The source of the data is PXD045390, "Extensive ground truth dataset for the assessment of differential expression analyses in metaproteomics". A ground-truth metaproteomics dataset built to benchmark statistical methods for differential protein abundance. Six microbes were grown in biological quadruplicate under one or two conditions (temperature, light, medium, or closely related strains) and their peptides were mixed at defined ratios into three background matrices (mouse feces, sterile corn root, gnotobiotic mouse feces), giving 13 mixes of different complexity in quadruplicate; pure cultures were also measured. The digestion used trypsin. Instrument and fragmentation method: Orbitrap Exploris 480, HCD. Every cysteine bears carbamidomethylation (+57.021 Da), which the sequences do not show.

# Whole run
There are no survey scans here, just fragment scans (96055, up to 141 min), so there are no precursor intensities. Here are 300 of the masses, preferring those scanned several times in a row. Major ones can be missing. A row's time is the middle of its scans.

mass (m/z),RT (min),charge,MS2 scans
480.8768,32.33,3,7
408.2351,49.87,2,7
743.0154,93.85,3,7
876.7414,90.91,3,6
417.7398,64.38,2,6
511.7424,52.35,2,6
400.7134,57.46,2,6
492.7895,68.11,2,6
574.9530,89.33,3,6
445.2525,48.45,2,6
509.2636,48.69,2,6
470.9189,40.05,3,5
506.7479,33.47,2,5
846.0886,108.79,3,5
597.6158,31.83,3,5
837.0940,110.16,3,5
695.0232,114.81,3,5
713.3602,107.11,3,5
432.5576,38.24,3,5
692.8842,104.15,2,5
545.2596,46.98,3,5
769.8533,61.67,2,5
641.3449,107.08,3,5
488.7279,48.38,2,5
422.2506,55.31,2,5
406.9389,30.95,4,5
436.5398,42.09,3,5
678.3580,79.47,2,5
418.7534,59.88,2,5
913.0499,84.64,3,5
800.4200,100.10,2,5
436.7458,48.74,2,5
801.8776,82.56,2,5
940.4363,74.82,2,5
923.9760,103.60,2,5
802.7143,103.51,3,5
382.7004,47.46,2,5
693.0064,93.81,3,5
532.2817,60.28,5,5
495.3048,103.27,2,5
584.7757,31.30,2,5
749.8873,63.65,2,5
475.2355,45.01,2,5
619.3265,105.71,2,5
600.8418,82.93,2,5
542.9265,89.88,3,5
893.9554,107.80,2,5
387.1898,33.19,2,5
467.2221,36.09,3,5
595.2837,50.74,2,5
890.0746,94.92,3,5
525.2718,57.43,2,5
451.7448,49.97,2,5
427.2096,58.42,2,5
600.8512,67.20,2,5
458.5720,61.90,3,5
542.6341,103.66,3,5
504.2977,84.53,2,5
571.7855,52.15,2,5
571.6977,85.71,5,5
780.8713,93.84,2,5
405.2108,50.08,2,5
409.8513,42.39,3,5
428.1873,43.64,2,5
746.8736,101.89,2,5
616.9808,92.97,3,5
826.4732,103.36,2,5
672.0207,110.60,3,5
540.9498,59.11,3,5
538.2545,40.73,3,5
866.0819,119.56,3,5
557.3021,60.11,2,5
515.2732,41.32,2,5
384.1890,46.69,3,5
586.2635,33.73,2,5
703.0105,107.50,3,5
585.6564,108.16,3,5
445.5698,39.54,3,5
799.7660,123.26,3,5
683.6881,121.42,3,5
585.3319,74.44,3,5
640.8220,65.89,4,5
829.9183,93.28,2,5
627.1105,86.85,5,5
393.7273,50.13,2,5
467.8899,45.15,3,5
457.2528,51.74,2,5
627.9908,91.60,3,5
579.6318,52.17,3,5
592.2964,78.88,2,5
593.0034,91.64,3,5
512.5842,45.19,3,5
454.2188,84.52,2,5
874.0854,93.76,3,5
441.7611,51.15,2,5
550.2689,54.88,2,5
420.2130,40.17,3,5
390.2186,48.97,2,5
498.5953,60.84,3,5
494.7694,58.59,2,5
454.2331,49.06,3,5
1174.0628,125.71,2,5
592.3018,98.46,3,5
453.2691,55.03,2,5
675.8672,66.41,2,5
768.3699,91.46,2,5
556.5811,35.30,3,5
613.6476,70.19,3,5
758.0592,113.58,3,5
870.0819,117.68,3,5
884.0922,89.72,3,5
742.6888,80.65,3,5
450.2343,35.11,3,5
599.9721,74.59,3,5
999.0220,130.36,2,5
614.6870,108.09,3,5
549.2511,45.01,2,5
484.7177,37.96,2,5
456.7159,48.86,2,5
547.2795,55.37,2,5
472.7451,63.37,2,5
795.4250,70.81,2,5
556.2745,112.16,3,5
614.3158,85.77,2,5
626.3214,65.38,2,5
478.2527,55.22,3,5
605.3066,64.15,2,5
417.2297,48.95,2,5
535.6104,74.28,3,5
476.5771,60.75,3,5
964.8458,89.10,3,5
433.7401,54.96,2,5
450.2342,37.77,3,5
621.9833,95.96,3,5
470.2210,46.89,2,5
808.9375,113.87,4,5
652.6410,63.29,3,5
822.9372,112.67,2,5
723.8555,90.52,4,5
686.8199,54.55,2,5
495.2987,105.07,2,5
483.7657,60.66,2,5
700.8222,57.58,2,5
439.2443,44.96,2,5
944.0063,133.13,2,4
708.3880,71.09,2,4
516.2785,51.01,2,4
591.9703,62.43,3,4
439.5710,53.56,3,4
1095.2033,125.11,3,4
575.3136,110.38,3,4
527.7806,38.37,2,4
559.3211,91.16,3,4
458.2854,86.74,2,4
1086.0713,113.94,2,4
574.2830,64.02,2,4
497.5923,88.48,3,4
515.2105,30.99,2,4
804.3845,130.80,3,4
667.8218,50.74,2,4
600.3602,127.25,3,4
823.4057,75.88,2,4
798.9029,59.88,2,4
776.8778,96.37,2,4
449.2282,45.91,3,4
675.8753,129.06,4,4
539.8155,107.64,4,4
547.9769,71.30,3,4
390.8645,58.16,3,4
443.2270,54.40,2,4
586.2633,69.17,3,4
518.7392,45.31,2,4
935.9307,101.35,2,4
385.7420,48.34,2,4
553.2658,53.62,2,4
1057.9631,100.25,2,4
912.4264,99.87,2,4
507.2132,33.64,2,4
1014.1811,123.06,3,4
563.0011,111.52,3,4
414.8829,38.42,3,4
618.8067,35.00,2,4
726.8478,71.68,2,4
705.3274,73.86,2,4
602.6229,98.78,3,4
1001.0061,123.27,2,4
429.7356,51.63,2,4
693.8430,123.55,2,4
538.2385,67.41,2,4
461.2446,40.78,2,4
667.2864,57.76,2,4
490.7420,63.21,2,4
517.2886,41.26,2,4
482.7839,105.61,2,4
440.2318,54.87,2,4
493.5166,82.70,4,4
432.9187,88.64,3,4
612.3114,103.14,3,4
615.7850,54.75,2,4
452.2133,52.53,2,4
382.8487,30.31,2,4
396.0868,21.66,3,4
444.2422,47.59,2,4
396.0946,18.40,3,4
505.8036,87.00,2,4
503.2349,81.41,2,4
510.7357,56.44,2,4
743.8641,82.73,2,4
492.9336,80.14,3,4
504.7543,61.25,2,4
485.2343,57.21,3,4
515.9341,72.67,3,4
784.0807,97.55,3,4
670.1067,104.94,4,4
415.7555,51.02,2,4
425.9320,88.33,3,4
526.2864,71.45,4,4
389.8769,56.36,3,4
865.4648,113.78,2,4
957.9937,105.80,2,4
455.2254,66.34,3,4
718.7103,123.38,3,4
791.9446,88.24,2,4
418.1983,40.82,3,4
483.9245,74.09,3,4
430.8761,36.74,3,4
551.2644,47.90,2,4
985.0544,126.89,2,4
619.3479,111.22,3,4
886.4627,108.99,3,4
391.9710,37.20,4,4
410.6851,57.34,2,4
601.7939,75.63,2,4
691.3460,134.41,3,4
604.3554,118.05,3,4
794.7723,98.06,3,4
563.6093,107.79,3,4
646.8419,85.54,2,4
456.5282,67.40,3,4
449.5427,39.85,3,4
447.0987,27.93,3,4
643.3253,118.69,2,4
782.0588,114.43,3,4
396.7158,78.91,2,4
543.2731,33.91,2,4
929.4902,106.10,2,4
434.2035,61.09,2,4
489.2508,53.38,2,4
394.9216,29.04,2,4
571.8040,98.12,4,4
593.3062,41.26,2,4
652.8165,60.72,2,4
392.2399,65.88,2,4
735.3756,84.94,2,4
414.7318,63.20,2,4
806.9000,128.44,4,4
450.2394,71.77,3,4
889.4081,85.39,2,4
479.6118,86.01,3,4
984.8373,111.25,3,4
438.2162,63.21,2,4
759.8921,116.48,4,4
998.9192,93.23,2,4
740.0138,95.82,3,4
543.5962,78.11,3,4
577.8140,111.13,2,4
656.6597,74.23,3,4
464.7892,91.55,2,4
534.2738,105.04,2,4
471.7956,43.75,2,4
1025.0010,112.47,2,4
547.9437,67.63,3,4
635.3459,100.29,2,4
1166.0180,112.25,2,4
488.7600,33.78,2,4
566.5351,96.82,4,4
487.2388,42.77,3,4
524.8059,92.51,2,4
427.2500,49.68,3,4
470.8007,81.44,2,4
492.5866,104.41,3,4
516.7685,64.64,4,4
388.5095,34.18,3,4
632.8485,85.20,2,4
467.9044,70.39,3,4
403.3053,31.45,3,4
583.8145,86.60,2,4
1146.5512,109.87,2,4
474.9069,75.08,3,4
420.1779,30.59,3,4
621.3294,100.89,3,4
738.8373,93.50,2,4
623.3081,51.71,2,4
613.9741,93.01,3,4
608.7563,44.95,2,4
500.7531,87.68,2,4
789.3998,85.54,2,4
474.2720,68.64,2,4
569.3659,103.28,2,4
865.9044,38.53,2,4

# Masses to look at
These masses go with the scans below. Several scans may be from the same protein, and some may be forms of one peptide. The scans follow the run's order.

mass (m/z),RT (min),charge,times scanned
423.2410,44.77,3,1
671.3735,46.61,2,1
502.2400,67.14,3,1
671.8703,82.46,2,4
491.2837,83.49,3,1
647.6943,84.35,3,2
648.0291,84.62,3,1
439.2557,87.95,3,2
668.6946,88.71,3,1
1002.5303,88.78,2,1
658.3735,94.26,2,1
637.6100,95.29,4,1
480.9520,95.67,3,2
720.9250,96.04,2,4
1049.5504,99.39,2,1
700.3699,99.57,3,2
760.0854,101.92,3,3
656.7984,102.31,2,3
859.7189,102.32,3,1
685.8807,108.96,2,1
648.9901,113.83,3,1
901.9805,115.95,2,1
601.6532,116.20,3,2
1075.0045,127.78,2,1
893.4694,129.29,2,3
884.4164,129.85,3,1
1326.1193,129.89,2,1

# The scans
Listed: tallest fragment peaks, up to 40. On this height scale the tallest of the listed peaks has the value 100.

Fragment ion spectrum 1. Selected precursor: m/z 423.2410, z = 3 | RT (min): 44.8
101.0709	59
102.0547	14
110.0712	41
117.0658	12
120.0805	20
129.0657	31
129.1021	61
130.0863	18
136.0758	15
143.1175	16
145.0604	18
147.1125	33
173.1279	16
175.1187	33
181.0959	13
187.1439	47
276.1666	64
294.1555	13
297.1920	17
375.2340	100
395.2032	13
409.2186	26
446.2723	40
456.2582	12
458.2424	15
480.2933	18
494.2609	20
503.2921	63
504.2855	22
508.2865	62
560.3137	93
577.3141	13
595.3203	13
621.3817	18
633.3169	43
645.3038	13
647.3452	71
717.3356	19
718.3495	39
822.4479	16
Fragment annotation: 175.1187 y1, 276.1666 y2, 375.2340 y3, 446.2723 y4, 503.2921 y5, 560.3137 y6, 647.3452 y7, 409.2186 b4, 508.2865 b5, 822.4479 b9, 187.1439 a2, 480.2933 a5, 101.0709 internal GA-CO, 117.0658 internal SG-CO, 129.0657 internal GA, 145.0604 internal SG, 294.1555 internal HGV, 395.2032 internal THGV, 110.0712 imm. H
Call: ITHGVLSGGAVTR (0.99)

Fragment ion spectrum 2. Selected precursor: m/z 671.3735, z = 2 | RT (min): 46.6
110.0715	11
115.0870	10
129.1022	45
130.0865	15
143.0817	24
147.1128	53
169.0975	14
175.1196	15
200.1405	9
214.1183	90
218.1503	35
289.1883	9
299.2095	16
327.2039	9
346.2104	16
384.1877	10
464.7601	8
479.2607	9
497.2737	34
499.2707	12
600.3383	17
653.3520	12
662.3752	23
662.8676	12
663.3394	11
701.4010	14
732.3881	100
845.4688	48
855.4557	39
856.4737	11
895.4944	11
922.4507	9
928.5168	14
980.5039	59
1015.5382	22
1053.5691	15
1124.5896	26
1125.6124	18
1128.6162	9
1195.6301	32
Fragment annotation: 147.1128 y1, 218.1503 y2, 346.2104 y3, 732.3881 y6, 845.4688 y7, 497.2737 b6, 1124.5896 b11, 1195.6301 b12, 129.1022 y1-H2O, 130.0865 y1-NH3, 479.2607 b6-H2O, 662.3752 precursor-H2O++, 662.8676 precursor-NH3++, 169.0975 internal PA
Call: SLPAGALTERQAK (0.40); alternatively none of these (0.60)

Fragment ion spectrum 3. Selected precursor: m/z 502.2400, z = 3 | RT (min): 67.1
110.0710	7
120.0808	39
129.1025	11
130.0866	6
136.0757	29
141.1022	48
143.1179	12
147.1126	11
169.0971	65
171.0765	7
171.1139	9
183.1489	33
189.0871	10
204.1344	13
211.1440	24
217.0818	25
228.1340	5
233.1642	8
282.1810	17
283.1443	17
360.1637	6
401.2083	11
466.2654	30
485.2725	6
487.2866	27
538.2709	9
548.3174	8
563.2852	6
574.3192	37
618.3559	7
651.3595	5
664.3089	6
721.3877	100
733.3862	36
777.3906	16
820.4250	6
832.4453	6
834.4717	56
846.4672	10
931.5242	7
Fragment annotation: 401.2083 y3, 538.2709 y4, 651.3595 y5, 283.1443 a2, 110.0710 imm. H, 120.0808 imm. F, 136.0757 imm. Y
Call: FYEDEGLIHPER (0.90)
Probably mixed in: APIFSPSVGK, 2+, precursor 501.78. Ions: 147.1126 y1, 169.0971 b2, 204.1344 y2, 282.1810 b3, 487.2866 y5, 574.3192 y6, 721.3877 y7, 834.4717 y8, 931.5242 y9

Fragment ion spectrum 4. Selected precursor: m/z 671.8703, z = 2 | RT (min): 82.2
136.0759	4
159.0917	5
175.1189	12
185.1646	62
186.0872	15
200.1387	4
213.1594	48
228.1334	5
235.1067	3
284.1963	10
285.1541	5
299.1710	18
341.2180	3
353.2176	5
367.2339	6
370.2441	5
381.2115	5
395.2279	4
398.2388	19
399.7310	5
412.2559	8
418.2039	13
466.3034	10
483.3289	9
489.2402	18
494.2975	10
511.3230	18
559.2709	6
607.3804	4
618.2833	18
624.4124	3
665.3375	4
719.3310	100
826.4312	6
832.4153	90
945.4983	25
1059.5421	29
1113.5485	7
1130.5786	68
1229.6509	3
Fragment annotation: 175.1189 y1, 418.2039 y4, 489.2402 y5, 618.2833 y6, 719.3310 y7, 832.4153 y8, 945.4983 y9, 1059.5421 y10, 1130.5786 y11, 1229.6509 y12, 213.1594 b2, 284.1963 b3, 398.2388 b4, 511.3230 b5, 624.4124 b6, 1113.5485 y11-NH3, 381.2115 b4-NH3, 494.2975 b5-NH3, 607.3804 b6-NH3, 185.1646 a2, 370.2441 a4, 483.3289 a5, 186.0872 internal AN, 200.1387 internal NL-CO, 228.1334 internal NL, 285.1541 internal VAN, 299.1710 internal ANL, 341.2180 internal NLI, 412.2559 internal ANLI
Call: LVANLITEAGADR (0.99)

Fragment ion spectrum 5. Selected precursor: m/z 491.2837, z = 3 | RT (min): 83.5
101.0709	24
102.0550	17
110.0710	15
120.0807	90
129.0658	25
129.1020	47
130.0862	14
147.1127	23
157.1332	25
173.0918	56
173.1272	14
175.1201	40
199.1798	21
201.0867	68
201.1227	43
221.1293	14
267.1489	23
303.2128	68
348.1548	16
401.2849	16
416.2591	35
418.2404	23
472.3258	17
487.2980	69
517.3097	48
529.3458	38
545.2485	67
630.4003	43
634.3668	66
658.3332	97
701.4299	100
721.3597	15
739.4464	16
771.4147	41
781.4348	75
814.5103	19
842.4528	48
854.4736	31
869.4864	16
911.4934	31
Fragment annotation: 175.1201 y1, 303.2128 y2, 418.2404 y3, 517.3097 y4, 630.4003 y5, 701.4299 y6, 814.5103 y7, 545.2485 b4, 658.3332 b5, 771.4147 b6, 842.4528 b7
Call: RLDCLLAIVDKR (0.99)

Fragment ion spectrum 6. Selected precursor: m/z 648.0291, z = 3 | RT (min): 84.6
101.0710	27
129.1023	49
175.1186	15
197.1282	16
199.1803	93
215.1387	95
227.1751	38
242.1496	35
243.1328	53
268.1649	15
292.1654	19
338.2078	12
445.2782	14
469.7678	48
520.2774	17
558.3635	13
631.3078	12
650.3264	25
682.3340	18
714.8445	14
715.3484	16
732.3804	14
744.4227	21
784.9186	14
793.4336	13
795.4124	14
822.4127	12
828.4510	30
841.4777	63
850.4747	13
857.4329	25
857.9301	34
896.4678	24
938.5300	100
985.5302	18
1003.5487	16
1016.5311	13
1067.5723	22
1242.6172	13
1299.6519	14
Fragment annotation: 445.2782 y4, 558.3635 y5, 744.4227 y7, 841.4777 y8, 938.5300 y9, 469.7678 y9++, 1067.5723 y10, 793.4336 y14++, 243.1328 b2, 1003.5487 b8, 129.1023 y1-H2O, 784.9186 y14-NH3++, 338.2078 b3-H2O, 985.5302 b8-H2O, 215.1387 a2, 199.1803 internal II-CO, 227.1751 internal II, 242.1496 internal IQ, 292.1654 internal YK, 520.2774 internal VYKE, 101.0710 imm. Q
Call: EIIQVYKEPPGELGQLK as its M+1 isotope (0.99)

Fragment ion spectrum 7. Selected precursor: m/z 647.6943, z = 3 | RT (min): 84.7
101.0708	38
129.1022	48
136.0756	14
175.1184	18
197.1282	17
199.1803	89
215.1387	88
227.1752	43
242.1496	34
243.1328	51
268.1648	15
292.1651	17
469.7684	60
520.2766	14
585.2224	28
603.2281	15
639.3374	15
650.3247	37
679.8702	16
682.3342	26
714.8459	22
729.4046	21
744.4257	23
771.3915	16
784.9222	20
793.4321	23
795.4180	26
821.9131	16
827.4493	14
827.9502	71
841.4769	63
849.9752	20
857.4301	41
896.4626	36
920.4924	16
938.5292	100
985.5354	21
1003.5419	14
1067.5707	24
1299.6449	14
Fragment annotation: 744.4257 y7, 841.4769 y8, 938.5292 y9, 469.7684 y9++, 1067.5707 y10, 679.8702 y12++, 729.4046 y13++, 793.4321 y14++, 849.9752 y15++, 243.1328 b2, 1003.5419 b8, 129.1022 y1-H2O, 784.9222 y14-NH3++, 985.5354 b8-H2O, 215.1387 a2, 199.1803 internal II-CO, 227.1752 internal II, 242.1496 internal IQ, 292.1651 internal YK, 520.2766 internal VYKE, 101.0708 imm. Q, 136.0756 imm. Y
Call: EIIQVYKEPPGELGQLK (0.99)

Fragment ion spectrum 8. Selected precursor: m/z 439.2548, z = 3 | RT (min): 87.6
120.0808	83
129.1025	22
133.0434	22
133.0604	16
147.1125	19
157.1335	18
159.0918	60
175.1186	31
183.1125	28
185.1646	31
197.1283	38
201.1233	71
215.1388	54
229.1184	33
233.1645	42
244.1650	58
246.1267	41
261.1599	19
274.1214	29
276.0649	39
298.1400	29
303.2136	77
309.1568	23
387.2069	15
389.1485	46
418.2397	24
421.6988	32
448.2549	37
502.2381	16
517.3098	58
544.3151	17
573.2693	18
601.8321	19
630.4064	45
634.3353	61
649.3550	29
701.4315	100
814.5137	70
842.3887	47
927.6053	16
Relative to scan 5, the neutral mass is about 156.09 Da lighter. Shared peaks include scan 5's y1, y2, y3, y4, y6 and y7. Shifted by that mass: scan 5's b5 to 502.2381 (b4 here).
Fragment annotation: 175.1186 y1, 303.2136 y2, 418.2397 y3, 517.3098 y4, 701.4315 y6, 814.5137 y7, 927.6053 y8, 544.3151 y9++, 601.8321 y10++, 229.1184 b2, 389.1485 b3, 502.2381 b4, 201.1233 a2, 387.2069 internal CLL, 133.0434 imm. C(cam)
Call: LDCLLAIVDKR (0.90)

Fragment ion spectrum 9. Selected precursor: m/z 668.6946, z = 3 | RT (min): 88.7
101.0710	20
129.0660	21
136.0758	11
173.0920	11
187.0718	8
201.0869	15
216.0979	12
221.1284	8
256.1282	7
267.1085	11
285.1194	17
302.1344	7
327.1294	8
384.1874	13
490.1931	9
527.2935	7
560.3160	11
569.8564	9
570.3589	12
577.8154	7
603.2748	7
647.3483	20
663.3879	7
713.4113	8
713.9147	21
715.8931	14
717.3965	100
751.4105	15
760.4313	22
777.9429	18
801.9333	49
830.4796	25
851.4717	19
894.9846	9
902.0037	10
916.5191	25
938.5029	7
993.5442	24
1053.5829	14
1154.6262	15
Fragment annotation: 560.3160 y6, 647.3483 y7, 760.4313 y8, 916.5191 y10, 1053.5829 y11, 527.2935 y11++, 1154.6262 y12, 577.8154 y12++, 715.8931 y14++, 751.4105 y15++, 801.9333 y16++, 851.4717 y17++, 894.9846 y18++, 938.5029 y19++, 129.0660 b2, 216.0979 b3, 285.1194 b4-H2O, 384.1874 b5-H2O, 101.0710 a2, 173.0920 internal TA, 136.0758 imm. Y
Call: GASSVTAYITHGVLSGGAVTR (0.90)

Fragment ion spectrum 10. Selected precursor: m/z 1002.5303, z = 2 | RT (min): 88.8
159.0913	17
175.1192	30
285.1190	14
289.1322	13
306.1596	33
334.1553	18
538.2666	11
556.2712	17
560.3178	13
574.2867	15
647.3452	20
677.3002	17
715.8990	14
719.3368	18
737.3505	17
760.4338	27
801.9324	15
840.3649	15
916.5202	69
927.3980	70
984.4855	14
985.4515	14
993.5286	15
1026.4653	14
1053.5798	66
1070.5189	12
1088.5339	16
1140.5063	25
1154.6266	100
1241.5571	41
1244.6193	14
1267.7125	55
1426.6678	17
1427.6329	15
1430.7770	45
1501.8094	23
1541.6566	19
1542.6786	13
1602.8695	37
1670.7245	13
Same neutral mass as scan 9, in a different charge state and at about the same time. The peaks in common include that scan's y6, y7, y8, y10, y11, y12, y14++ and y16++.
Fragment annotation: 175.1192 y1, 560.3178 y6, 647.3452 y7, 760.4338 y8, 916.5202 y10, 1053.5798 y11, 1154.6266 y12, 1267.7125 y13, 1430.7770 y14, 715.8990 y14++, 1501.8094 y15, 1602.8695 y16, 801.9324 y16++, 574.2867 b7, 737.3505 b8, 1088.5339 b11, 1244.6193 b13, 285.1190 b4-H2O, 556.2712 b7-H2O, 719.3368 b8-H2O, 1070.5189 b11-H2O, 993.5286 precursor-H2O++
Call: GASSVTAYITHGVLSGGAVTR (0.99)
Probably mixed in: WFEDGQTNVSYNCIDR, 2+, precursor 1002.43. Ions: 334.1553 b2, 677.3002 y5, 840.3649 y6, 927.3980 y7, 1026.4653 y8, 1140.5063 y9, 1241.5571 y10, 1541.6566 y13

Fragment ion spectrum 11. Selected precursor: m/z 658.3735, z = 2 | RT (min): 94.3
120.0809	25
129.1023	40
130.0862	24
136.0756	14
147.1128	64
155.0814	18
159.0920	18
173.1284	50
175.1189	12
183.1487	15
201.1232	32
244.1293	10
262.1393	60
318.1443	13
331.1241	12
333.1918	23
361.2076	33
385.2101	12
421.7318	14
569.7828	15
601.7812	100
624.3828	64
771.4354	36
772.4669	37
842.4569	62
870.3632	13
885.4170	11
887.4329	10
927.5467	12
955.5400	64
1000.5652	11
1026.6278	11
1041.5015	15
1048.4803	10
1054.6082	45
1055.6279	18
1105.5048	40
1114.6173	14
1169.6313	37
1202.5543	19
Against scan 5, the neutral mass is about 156.10 Da lighter. Shared peaks include that scan's b7. Shifted by that mass: scan 5's y2 to 147.1128 (y1 here), y3 to 262.1393 (y2 here), y4 to 361.2076 (y3 here).
Fragment annotation: 147.1128 y1, 262.1393 y2, 361.2076 y3, 842.4569 b7, 421.7318 b7++, 955.5400 b8, 1054.6082 b9, 1169.6313 b10, 129.1023 y1-H2O, 130.0862 y1-NH3, 244.1293 y2-H2O, 927.5467 a8
Call: RLDCLLAIVDK (0.80); alternatively none of these (0.20)
Probably mixed in: IPGYIM(+15.99)YEWK, 2+, precursor 658.32. Ions: 333.1918 y2, 885.4170 y6, 1048.4803 y7, 1105.5048 y8, 1202.5543 y9

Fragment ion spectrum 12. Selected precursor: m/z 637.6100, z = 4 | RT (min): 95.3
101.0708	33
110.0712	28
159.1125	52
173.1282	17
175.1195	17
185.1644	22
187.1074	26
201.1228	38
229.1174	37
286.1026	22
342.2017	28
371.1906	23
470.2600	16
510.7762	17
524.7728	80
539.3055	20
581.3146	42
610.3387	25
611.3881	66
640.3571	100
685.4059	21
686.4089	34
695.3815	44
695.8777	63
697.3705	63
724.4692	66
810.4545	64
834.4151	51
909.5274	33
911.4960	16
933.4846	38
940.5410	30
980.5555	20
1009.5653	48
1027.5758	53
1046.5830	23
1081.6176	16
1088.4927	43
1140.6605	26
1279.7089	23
Fragment annotation: 175.1195 y1, 539.3055 y4, 610.3387 y5, 697.3705 y6, 810.4545 y7, 909.5274 y8, 980.5555 y9, 1081.6176 y10, 1279.7089 y12, 640.3571 y12++, 611.3881 b5, 724.4692 b6, 940.5410 b8, 1027.5758 b9, 1140.6605 b10, 695.3815 y13-H2O++, 695.8777 y13-NH3++, 1009.5653 b9-H2O, 173.1282 internal SI-CO, 201.1228 internal SI, 342.2017 internal ELV, 371.1906 internal PTTA, 470.2600 internal PTTAV, 101.0708 imm. Q, 110.0712 imm. H
Call: LRELVITDSIQPTTAVLSAHNIR (0.99)

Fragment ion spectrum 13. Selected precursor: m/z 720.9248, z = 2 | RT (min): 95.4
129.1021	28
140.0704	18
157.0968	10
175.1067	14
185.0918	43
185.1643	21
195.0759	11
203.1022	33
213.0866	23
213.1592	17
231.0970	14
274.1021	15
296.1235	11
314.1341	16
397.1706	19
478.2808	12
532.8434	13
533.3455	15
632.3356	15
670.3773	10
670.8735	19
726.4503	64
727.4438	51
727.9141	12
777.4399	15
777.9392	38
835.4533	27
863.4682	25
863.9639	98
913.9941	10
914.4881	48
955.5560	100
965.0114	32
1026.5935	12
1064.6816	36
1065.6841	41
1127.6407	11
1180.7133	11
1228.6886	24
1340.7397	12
Fragment annotation: 632.3356 y6, 955.5560 y9, 478.2808 y9++, 1026.5935 y10, 1127.6407 y11, 1228.6886 y12, 213.1592 b2, 185.1643 a2
Call: IVTTAPLIGEAISR (0.90)

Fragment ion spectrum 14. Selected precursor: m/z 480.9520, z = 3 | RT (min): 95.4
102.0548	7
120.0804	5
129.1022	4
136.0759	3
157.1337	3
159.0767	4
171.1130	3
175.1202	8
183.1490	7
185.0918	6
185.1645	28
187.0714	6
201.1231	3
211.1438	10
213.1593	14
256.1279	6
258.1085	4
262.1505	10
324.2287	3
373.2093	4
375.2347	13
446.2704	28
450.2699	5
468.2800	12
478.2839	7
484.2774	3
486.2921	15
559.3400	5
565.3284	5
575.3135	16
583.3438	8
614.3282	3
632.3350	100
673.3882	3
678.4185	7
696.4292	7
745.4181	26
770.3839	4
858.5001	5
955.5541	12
Same neutral mass as scan 13, at another charge and at about the same time. Recurring here: that scan's b2, y6, y9 and y9++.
Fragment annotation: 175.1202 y1, 262.1505 y2, 375.2347 y3, 446.2704 y4, 575.3135 y5, 632.3350 y6, 745.4181 y7, 373.2093 y7++, 858.5001 y8, 955.5541 y9, 478.2839 y9++, 213.1593 b2, 486.2921 b5, 583.3438 b6, 696.4292 b7, 614.3282 y6-H2O, 468.2800 b5-H2O, 565.3284 b6-H2O, 678.4185 b7-H2O, 185.1645 a2, 159.0767 internal GE-CO, 171.1130 internal IG, 183.1490 internal PL-CO, 187.0714 internal GE, 201.1231 internal VT, 211.1438 internal PL, 258.1085 internal GEA, 324.2287 internal PLI, 102.0548 imm. E
Call: IVTTAPLIGEAISR (0.99)

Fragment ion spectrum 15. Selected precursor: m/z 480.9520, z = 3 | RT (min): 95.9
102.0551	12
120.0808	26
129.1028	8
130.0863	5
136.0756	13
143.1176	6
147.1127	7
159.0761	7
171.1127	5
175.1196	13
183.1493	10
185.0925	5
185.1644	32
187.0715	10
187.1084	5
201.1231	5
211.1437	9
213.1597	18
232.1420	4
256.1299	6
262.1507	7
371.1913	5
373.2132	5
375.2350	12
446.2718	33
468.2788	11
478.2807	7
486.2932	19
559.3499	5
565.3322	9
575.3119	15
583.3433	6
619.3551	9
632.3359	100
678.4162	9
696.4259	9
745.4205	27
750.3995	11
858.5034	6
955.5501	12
Same precursor as scan 14 and at about the same time. The peaks in common include that scan's y4, y5, y6, y7, y7++, y8, y9 and y9++.
Fragment annotation: 175.1196 y1, 262.1507 y2, 375.2350 y3, 446.2718 y4, 575.3119 y5, 632.3359 y6, 745.4205 y7, 373.2132 y7++, 858.5034 y8, 955.5501 y9, 478.2807 y9++, 213.1597 b2, 486.2932 b5, 583.3433 b6, 696.4259 b7, 468.2788 b5-H2O, 565.3322 b6-H2O, 678.4162 b7-H2O, 185.1644 a2, 143.1176 internal IG-CO, 159.0761 internal GE-CO, 171.1127 internal IG, 183.1493 internal PL-CO, 187.0715 internal GE, 201.1231 internal VT, 211.1437 internal PL, 371.1913 internal TTAP, 102.0551 imm. E
Call: IVTTAPLIGEAISR (0.99)

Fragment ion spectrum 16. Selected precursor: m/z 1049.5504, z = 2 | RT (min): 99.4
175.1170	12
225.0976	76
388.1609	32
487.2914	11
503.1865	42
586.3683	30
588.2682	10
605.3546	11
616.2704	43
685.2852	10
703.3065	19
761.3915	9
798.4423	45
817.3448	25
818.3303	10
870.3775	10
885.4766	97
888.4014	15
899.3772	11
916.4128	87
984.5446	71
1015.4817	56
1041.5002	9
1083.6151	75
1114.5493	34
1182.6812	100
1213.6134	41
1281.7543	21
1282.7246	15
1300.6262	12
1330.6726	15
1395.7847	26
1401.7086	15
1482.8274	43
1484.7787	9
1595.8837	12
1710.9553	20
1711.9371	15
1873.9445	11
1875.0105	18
Fragment annotation: 175.1170 y1, 487.2914 y5, 586.3683 y6, 798.4423 y8, 885.4766 y9, 984.5446 y10, 1083.6151 y11, 1182.6812 y12, 1281.7543 y13, 1395.7847 y14, 1482.8274 y15, 1710.9553 y17, 225.0976 b2, 388.1609 b3, 503.1865 b4, 616.2704 b5, 703.3065 b6, 817.3448 b7, 916.4128 b8, 1015.4817 b9, 1114.5493 b10, 1213.6134 b11, 685.2852 b6-H2O, 899.3772 b8-NH3
Call: SHYDLSNVVVVSPDVGGVVR (0.99)

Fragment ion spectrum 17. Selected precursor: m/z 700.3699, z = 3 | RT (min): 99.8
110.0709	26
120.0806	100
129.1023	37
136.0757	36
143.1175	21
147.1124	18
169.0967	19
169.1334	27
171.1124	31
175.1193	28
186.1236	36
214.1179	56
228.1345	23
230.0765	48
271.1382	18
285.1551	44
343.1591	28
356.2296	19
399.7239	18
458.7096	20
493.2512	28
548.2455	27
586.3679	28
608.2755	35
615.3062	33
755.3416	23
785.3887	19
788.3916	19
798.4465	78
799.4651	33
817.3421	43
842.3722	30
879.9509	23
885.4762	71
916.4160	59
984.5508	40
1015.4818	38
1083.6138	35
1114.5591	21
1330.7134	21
Fragment annotation: 175.1193 y1, 586.3679 y6, 798.4465 y8, 399.7239 y8++, 885.4762 y9, 984.5508 y10, 1083.6138 y11, 817.3421 b7, 916.4160 b8, 458.7096 b8++, 1015.4818 b9, 1114.5591 b10, 356.2296 y3-NH3, 186.1236 internal NV-CO, 214.1179 internal NV, 110.0709 imm. H, 136.0757 imm. Y
Call: SHYDLSNVVVVSPDVGGVVR as its M+1 isotope (0.90)

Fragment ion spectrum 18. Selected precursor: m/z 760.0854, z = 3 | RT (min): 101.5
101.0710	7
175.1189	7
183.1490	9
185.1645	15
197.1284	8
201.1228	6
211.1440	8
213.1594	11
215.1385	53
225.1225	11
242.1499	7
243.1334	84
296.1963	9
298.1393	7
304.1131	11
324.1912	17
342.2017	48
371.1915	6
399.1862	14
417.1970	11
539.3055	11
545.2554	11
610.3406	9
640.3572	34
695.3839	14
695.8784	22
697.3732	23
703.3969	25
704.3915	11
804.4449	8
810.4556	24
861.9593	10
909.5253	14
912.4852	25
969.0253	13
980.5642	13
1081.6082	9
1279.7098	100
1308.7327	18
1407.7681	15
Compared with scan 12, the neutral mass is about 269.18 Da lighter. The peaks in common include scan 12's y5, y6, y7, y8, y9, y10, y12 and y12++.
Fragment annotation: 175.1189 y1, 539.3055 y4, 610.3406 y5, 697.3732 y6, 810.4556 y7, 909.5253 y8, 980.5642 y9, 1081.6082 y10, 1279.7098 y12, 640.3572 y12++, 1407.7681 y13, 704.3915 y13++, 804.4449 y15++, 861.9593 y16++, 912.4852 y17++, 969.0253 y18++, 243.1334 b2, 342.2017 b3, 695.3839 y13-H2O++, 695.8784 y13-NH3++, 225.1225 b2-H2O, 324.1912 b3-H2O, 215.1385 a2, 185.1645 internal LV-CO, 201.1228 internal SI, 213.1594 internal LV, 242.1499 internal IQ, 304.1131 internal TDS, 371.1915 internal PTTA, 417.1970 internal ITDS, 101.0710 imm. Q
Call: ELVITDSIQPTTAVLSAHNIR (0.99)

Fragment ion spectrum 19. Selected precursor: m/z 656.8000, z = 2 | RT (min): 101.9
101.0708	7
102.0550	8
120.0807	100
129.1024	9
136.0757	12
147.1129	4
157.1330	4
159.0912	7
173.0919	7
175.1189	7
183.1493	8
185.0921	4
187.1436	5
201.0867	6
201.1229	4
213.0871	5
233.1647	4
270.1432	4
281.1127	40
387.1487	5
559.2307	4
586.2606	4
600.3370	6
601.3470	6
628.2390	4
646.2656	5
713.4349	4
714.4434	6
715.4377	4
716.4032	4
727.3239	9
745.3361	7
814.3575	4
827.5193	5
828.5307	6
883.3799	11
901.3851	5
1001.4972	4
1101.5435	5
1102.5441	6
Fragment annotation: 281.1127 y2, 173.0919 b2, 559.2307 b5, 646.2656 b6, 745.3361 b7, 727.3239 b7-H2O, 814.3575 b8-H2O, 901.3851 b9-H2O, 201.1229 internal SL, 387.1487 internal QEE, 101.0708 imm. Q, 102.0550 imm. E, 120.0807 imm. F
Call: TAQEESVSSLFD (0.90)

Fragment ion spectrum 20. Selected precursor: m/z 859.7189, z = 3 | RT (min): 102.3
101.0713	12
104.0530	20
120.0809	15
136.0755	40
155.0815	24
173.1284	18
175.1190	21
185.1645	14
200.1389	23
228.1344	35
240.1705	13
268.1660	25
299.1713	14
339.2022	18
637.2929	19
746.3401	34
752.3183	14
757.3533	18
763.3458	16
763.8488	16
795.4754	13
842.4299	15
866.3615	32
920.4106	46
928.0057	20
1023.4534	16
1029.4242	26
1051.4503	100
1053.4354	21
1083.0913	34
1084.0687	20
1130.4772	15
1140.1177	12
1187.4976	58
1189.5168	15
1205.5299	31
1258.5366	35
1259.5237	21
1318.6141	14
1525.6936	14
Fragment annotation: none
Call: none found

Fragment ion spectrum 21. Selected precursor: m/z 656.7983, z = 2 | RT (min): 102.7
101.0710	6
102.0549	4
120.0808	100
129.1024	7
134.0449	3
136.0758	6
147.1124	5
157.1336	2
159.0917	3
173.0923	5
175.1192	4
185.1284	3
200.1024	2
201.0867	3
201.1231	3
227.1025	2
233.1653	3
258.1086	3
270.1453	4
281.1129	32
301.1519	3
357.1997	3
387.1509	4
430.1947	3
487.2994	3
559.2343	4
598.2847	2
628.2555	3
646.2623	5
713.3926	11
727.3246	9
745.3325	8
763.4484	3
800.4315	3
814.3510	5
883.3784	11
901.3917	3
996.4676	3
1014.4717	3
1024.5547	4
Same precursor as scan 19. Recurring here: scan 19's b2, b5, b6, b7 and y2.
Fragment annotation: 134.0449 y1, 281.1129 y2, 173.0923 b2, 301.1519 b3, 430.1947 b4, 559.2343 b5, 646.2623 b6, 745.3325 b7, 628.2555 b6-H2O, 727.3246 b7-H2O, 814.3510 b8-H2O, 901.3917 b9-H2O, 1014.4717 b10-H2O, 200.1024 internal AQ, 201.1231 internal SL, 258.1086 internal QE, 387.1509 internal QEE, 101.0710 imm. Q, 102.0549 imm. E, 120.0808 imm. F
Call: TAQEESVSSLFD (0.99)
Probably mixed in: IGAVHSVVFGGFSPEALAGR, 3+, precursor 657.68. Ions: 175.1192 y1, 487.2994 y5, 713.3926 y7, 763.4484 b8, 800.4315 y8, 1024.5547 b11

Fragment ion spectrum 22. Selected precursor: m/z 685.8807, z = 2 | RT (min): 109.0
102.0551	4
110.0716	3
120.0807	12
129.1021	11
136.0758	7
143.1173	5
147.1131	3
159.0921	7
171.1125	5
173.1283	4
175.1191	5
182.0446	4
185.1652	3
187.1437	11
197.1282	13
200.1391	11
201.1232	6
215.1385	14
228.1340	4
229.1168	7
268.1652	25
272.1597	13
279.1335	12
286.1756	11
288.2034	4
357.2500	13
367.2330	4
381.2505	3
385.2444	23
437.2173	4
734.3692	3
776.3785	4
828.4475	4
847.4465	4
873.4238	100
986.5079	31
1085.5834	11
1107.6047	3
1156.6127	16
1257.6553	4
Fragment annotation: 175.1191 y1, 776.3785 y6, 873.4238 y7, 437.2173 y7++, 986.5079 y8, 1085.5834 y9, 1156.6127 y10, 1257.6553 y11, 215.1385 b2, 286.1756 b3, 385.2444 b4, 197.1282 b2-H2O, 268.1652 b3-H2O, 367.2330 b4-H2O, 187.1437 a2, 357.2500 a4, 143.1173 internal AV-CO, 171.1125 internal AV, 272.1597 internal TAV, 381.2505 internal AVLP, 120.0807 imm. F, 136.0758 imm. Y
Call: ITAVLPYFGYAR (0.98)

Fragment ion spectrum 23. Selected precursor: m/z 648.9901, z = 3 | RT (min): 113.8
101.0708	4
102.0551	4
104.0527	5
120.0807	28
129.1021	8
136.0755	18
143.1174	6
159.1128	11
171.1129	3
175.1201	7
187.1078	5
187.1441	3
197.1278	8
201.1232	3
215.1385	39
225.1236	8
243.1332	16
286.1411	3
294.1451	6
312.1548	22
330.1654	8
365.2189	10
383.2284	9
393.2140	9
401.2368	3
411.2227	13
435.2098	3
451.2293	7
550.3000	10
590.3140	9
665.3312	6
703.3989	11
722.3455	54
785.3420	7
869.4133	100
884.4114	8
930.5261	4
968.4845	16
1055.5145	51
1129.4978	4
Fragment annotation: 590.3140 y6, 703.3989 y7, 930.5261 y9, 785.3420 b7, 884.4114 b8, 1129.4978 b10, 129.1021 y1-H2O, 187.1078 y2-NH3, 401.2368 y4-NH3, 201.1232 y4-NH3++, 102.0551 a1, 104.0527 imm. M
Call: ERPGESEVMNIIGDITGK (0.90)
Probably mixed in: ELSVFGDVFER, 2+, precursor 649.33. Ions: 175.1201 y1, 243.1332 b2, 330.1654 b3, 451.2293 y3, 550.3000 y4, 722.3455 y6, 869.4133 y7, 968.4845 y8, 1055.5145 y9

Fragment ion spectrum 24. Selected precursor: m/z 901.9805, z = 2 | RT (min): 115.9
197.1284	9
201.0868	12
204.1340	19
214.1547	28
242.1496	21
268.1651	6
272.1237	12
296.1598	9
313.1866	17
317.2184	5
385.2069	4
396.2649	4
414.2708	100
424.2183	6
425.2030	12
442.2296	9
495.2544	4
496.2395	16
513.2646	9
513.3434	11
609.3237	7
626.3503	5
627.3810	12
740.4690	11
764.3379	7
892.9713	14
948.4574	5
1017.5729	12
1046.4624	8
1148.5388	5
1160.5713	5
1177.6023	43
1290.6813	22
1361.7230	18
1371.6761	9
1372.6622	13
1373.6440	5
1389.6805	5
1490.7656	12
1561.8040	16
Fragment annotation: 204.1340 y2, 317.2184 y3, 414.2708 y4, 513.3434 y5, 627.3810 y6, 740.4690 y7, 1017.5729 y9, 1177.6023 y10, 1290.6813 y11, 1361.7230 y12, 1490.7656 y13, 1561.8040 y14, 242.1496 b2, 313.1866 b3, 442.2296 b4, 513.2646 b5, 626.3503 b6, 1389.6805 b12, 1160.5713 y10-NH3, 296.1598 b3-NH3, 424.2183 b4-H2O, 425.2030 b4-NH3, 495.2544 b5-H2O, 496.2395 b5-NH3, 609.3237 b6-NH3, 1046.4624 b9-NH3, 1371.6761 b12-H2O, 1372.6622 b12-NH3, 214.1547 a2, 892.9713 precursor-H2O++, 197.1284 internal VP, 201.0868 internal AE, 268.1651 internal PLG, 272.1237 internal AEA, 385.2069 internal LAEA
Call: QLAEAICNYLNVPLGK (0.99)

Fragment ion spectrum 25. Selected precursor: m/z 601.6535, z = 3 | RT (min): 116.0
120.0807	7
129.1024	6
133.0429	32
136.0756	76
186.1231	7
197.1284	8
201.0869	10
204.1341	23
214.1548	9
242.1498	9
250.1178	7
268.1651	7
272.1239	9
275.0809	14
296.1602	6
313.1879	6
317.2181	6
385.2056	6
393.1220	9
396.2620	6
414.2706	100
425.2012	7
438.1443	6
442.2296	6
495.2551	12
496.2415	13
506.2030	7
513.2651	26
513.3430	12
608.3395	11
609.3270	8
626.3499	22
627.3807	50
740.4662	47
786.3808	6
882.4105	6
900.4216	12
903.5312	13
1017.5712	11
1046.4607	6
The same neutral mass as scan 24, at another charge and at about the same time. Recurring here: that scan's b6, y2, y3, y4, y5, y6, y7 and y9.
Fragment annotation: 204.1341 y2, 317.2181 y3, 414.2706 y4, 513.3430 y5, 627.3807 y6, 740.4662 y7, 903.5312 y8, 1017.5712 y9, 242.1498 b2, 313.1879 b3, 442.2296 b4, 513.2651 b5, 626.3499 b6, 786.3808 b7, 900.4216 b8, 129.1024 y1-H2O, 186.1231 y2-H2O, 396.2620 y4-H2O, 296.1602 b3-NH3, 425.2012 b4-NH3, 495.2551 b5-H2O, 496.2415 b5-NH3, 608.3395 b6-H2O, 609.3270 b6-NH3, 882.4105 b8-H2O, 1046.4607 b9-NH3, 214.1548 a2, 197.1284 internal VP, 201.0869 internal AE, 268.1651 internal PLG, 272.1239 internal AEA, 275.0809 internal CN, 385.2056 internal LAEA, 438.1443 internal CNY, 133.0429 imm. C(cam), 136.0756 imm. Y
Call: QLAEAICNYLNVPLGK (0.99)

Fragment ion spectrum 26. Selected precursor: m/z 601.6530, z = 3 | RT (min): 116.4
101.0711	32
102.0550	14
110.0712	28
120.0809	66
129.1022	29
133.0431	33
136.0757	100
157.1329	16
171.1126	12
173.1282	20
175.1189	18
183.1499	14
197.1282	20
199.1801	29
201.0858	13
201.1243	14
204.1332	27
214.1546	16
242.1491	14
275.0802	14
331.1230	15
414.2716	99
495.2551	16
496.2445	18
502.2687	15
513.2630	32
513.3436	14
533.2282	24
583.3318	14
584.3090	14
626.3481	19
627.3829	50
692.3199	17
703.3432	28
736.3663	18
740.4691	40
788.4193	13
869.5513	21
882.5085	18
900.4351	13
Same precursor as scan 25 and at about the same time. Recurring here: that scan's b5, b6, b8, y2, y4, y5, y6 and y7.
Fragment annotation: 204.1332 y2, 414.2716 y4, 513.3436 y5, 627.3829 y6, 740.4691 y7, 242.1491 b2, 513.2630 b5, 626.3481 b6, 900.4351 b8, 129.1022 y1-H2O, 495.2551 b5-H2O, 496.2445 b5-NH3, 101.0711 a1, 214.1546 a2, 171.1126 internal LG, 197.1282 internal VP, 201.0858 internal AE, 275.0802 internal CN, 102.0550 imm. E, 133.0431 imm. C(cam), 136.0757 imm. Y
Call: QLAEAICNYLNVPLGK (0.99)

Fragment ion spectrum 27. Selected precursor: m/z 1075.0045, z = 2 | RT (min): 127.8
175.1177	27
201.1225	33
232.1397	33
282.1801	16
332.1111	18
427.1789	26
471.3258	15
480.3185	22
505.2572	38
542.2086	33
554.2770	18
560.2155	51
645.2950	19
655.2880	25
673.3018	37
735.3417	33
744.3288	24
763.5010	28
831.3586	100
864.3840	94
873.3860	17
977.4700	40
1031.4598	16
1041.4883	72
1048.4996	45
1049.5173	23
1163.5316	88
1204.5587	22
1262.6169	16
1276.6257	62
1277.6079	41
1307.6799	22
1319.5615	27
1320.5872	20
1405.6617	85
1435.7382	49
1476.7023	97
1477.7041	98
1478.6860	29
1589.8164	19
Fragment annotation: 175.1177 y1, 232.1397 y2, 505.2572 y4, 735.3417 y6, 864.3840 y7, 977.4700 y8, 1048.4996 y9, 1163.5316 y10, 1276.6257 y11, 1405.6617 y12, 1476.7023 y13, 560.2155 b5, 673.3018 b6, 744.3288 b7, 873.3860 b8, 542.2086 b5-H2O, 655.2880 b6-H2O, 201.1225 a2, 1477.7041 y13 isotope
Call: DIDDTLAELDAIEETCLGR (0.99)
Probably mixed in: LGIPVVAIIDSNCDPDLIDYPIPGNDDASR, 3+, precursor 1075.53. Ions: 480.3185 b5, 763.5010 b8, 831.3586 y8, 1041.4883 y10, 1204.5587 y11

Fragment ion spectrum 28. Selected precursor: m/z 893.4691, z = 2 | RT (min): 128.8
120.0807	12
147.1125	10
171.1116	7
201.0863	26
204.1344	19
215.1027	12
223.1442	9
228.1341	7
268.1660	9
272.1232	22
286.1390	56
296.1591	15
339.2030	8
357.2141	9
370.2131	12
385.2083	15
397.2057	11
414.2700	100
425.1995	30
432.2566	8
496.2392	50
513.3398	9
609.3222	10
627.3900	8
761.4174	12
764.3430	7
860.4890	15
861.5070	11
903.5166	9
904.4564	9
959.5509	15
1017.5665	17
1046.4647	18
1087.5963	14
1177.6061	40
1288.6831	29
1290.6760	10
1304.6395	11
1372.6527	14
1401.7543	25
Compared with scan 26, the neutral mass is about 17.01 Da lighter. Recurring here: that scan's y2, y4, y5 and y6. Moved by the same mass: scan 26's b5 to 496.2392, b6 to 609.3222.
Fragment annotation: 147.1125 y1, 204.1344 y2, 414.2700 y4, 513.3398 y5, 627.3900 y6, 903.5166 y8, 1017.5665 y9, 1177.6061 y10, 1290.6760 y11, 296.1591 b3, 425.1995 b4, 496.2392 b5, 609.3222 b6, 1046.4647 b9, 1372.6527 b12, 268.1660 a3, 397.2057 a4, 171.1116 internal LG, 201.0863 internal AE, 228.1341 internal LN, 272.1232 internal AEA
Call: (-17.03)-QLAEAICNYLNVPLGK (0.99)
Probably mixed in: VDAVIDDVVVLSEWVK, 2+, precursor 893.48. Ions: 215.1027 b2, 286.1390 b3, 385.2083 b4, 432.2566 y3, 761.4174 y6, 860.4890 y7, 959.5509 y8, 1288.6831 y11, 1401.7543 y12

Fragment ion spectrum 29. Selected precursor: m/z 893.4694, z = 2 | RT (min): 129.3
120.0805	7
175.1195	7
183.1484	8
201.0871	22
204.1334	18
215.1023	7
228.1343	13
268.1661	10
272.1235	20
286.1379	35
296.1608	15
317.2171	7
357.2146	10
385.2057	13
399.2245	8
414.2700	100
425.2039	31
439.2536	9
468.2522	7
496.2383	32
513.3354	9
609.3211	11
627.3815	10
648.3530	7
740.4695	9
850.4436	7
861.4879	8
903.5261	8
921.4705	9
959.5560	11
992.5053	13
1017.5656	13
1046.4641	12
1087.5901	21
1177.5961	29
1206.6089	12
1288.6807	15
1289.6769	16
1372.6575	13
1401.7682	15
Same precursor as scan 28 and at about the same time. Recurring here: scan 28's b12, y2, y4, y5, y6, y8, y9 and y10.
Fragment annotation: 204.1334 y2, 317.2171 y3, 414.2700 y4, 513.3354 y5, 627.3815 y6, 740.4695 y7, 903.5261 y8, 1017.5656 y9, 1177.5961 y10, 296.1608 b3, 425.2039 b4, 496.2383 b5, 609.3211 b6, 1046.4641 b9, 1372.6575 b12, 268.1661 a3, 201.0871 internal AE, 228.1343 internal LN, 272.1235 internal AEA
Call: (-17.03)-QLAEAICNYLNVPLGK (0.90)
Probably mixed in: VDAVIDDVVVLSEWVK, 2+, precursor 893.48. Ions: 215.1023 b2, 286.1379 b3, 385.2057 b4, 959.5560 y8, 1288.6807 y11

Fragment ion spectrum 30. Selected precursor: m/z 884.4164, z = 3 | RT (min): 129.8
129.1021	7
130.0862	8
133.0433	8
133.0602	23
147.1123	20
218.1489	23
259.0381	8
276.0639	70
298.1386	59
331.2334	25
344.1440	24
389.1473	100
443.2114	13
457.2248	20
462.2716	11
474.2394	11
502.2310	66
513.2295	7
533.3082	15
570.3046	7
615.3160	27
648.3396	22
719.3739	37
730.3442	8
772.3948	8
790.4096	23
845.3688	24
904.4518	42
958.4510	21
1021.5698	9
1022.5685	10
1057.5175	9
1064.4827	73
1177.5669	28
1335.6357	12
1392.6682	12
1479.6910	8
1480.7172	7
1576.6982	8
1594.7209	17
Fragment annotation: 147.1123 y1, 218.1489 y2, 331.2334 y3, 462.2716 y4, 533.3082 y5, 648.3396 y6, 719.3739 y7, 790.4096 y8, 904.4518 y9, 1064.4827 y10, 1177.5669 y11, 1335.6357 y13, 1392.6682 y14, 1479.6910 y15, 1594.7209 y16, 276.0639 b2, 389.1473 b3, 502.2310 b4, 615.3160 b5, 730.3442 b6, 845.3688 b7, 958.4510 b8, 1057.5175 b9, 129.1021 y1-H2O, 130.0862 y1-NH3, 772.3948 y8-H2O, 1576.6982 y16-H2O, 474.2394 a4, 344.1440 internal IDD, 443.2114 internal DDIV, 457.2248 internal LIDD, 133.0433 imm. C(cam)
Call: DCLLIDDIVDSGGTLCNAADAMLAK (0.99)

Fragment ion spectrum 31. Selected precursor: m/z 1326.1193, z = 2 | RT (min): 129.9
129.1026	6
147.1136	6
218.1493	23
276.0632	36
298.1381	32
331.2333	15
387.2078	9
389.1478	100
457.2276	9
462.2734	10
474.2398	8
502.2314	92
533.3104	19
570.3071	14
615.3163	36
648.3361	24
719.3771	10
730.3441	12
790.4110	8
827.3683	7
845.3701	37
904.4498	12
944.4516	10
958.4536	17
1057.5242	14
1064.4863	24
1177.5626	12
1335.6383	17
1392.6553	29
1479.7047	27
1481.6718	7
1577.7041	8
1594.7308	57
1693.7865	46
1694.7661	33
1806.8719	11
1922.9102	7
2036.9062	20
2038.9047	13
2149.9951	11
The same neutral mass as scan 30, in a different charge state and at about the same time. The peaks in common include scan 30's y8, y9, y10, y11, y13, y14, y15 and y16.
Fragment annotation: 147.1136 y1, 218.1493 y2, 331.2333 y3, 462.2734 y4, 533.3104 y5, 648.3361 y6, 719.3771 y7, 790.4110 y8, 904.4498 y9, 1064.4863 y10, 1177.5626 y11, 1335.6383 y13, 1392.6553 y14, 1479.7047 y15, 1594.7308 y16, 1693.7865 y17, 1806.8719 y18, 2036.9062 y20, 2149.9951 y21, 276.0632 b2, 389.1478 b3, 502.2314 b4, 615.3163 b5, 730.3441 b6, 845.3701 b7, 958.4536 b8, 1057.5242 b9, 129.1026 y1-H2O, 1577.7041 y16-NH3, 827.3683 b7-H2O, 474.2398 a4, 387.2078 internal CLL, 457.2276 internal LIDD
Call: DCLLIDDIVDSGGTLCNAADAMLAK (0.99)

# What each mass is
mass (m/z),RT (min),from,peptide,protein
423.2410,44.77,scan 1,ITHGVLSGGAVTR,prs
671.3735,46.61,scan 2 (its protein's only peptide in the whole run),SLPAGALTERQAK (only a guess),"pauA, if the peptide is right (rests on one peptide)"
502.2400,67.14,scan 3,FYEDEGLIHPER,MerR family transcriptional regulator (Q1MG85)
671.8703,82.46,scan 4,LVANLITEAGADR,prs
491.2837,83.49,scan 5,RLDCLLAIVDKR,prs
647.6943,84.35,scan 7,EIIQVYKEPPGELGQLK,MerR family transcriptional regulator (Q1MG85)
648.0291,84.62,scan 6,EIIQVYKEPPGELGQLK as its M+1 isotope,MerR family transcriptional regulator (Q1MG85)
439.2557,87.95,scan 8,LDCLLAIVDKR,prs
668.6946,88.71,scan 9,GASSVTAYITHGVLSGGAVTR,prs
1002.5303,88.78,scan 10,GASSVTAYITHGVLSGGAVTR,prs
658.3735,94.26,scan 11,RLDCLLAIVDK (uncertain),"prs, if the peptide is right"
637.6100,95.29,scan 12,LRELVITDSIQPTTAVLSAHNIR,prs
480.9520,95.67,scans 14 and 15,IVTTAPLIGEAISR,prs
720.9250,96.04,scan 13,IVTTAPLIGEAISR,prs
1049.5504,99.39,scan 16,SHYDLSNVVVVSPDVGGVVR,prs
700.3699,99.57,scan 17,SHYDLSNVVVVSPDVGGVVR as its M+1 isotope,prs
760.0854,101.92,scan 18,ELVITDSIQPTTAVLSAHNIR,prs
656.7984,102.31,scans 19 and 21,TAQEESVSSLFD,prs
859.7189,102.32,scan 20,not assigned,-
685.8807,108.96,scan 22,ITAVLPYFGYAR,prs
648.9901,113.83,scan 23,ERPGESEVMNIIGDITGK,prs
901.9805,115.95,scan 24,QLAEAICNYLNVPLGK,prs
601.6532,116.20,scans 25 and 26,QLAEAICNYLNVPLGK,prs
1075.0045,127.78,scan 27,DIDDTLAELDAIEETCLGR,MerR family transcriptional regulator (Q1MG85)
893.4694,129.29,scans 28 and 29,(-17.03)-QLAEAICNYLNVPLGK,prs
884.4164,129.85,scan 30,DCLLIDDIVDSGGTLCNAADAMLAK,prs
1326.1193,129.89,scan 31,DCLLIDDIVDSGGTLCNAADAMLAK,prs

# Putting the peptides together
- Scans 1, 4, 5, 8, 9, 10, 12, 13, 14, 15, 16, 17, 18, 19, 21, 22, 23, 24, 25, 26, 28, 29, 30 and 31: 14 peptides of Ribose-phosphate pyrophosphokinase (prs, Q1MDM1, Rhizobium johnstonii). These scans cover residues 11-26, 82-93, 108-120, 154-173, 180-191, 193-256 and 262-310 of its 310 residues. Scan 11 may belong here too.
- Scans 3, 6, 7 and 27: 3 peptides of MerR family transcriptional regulator (RL2550, Q1MG85, Rhizobium johnstonii). These scans cover residues 25-36, 69-85 and 104-122 of its 130 residues.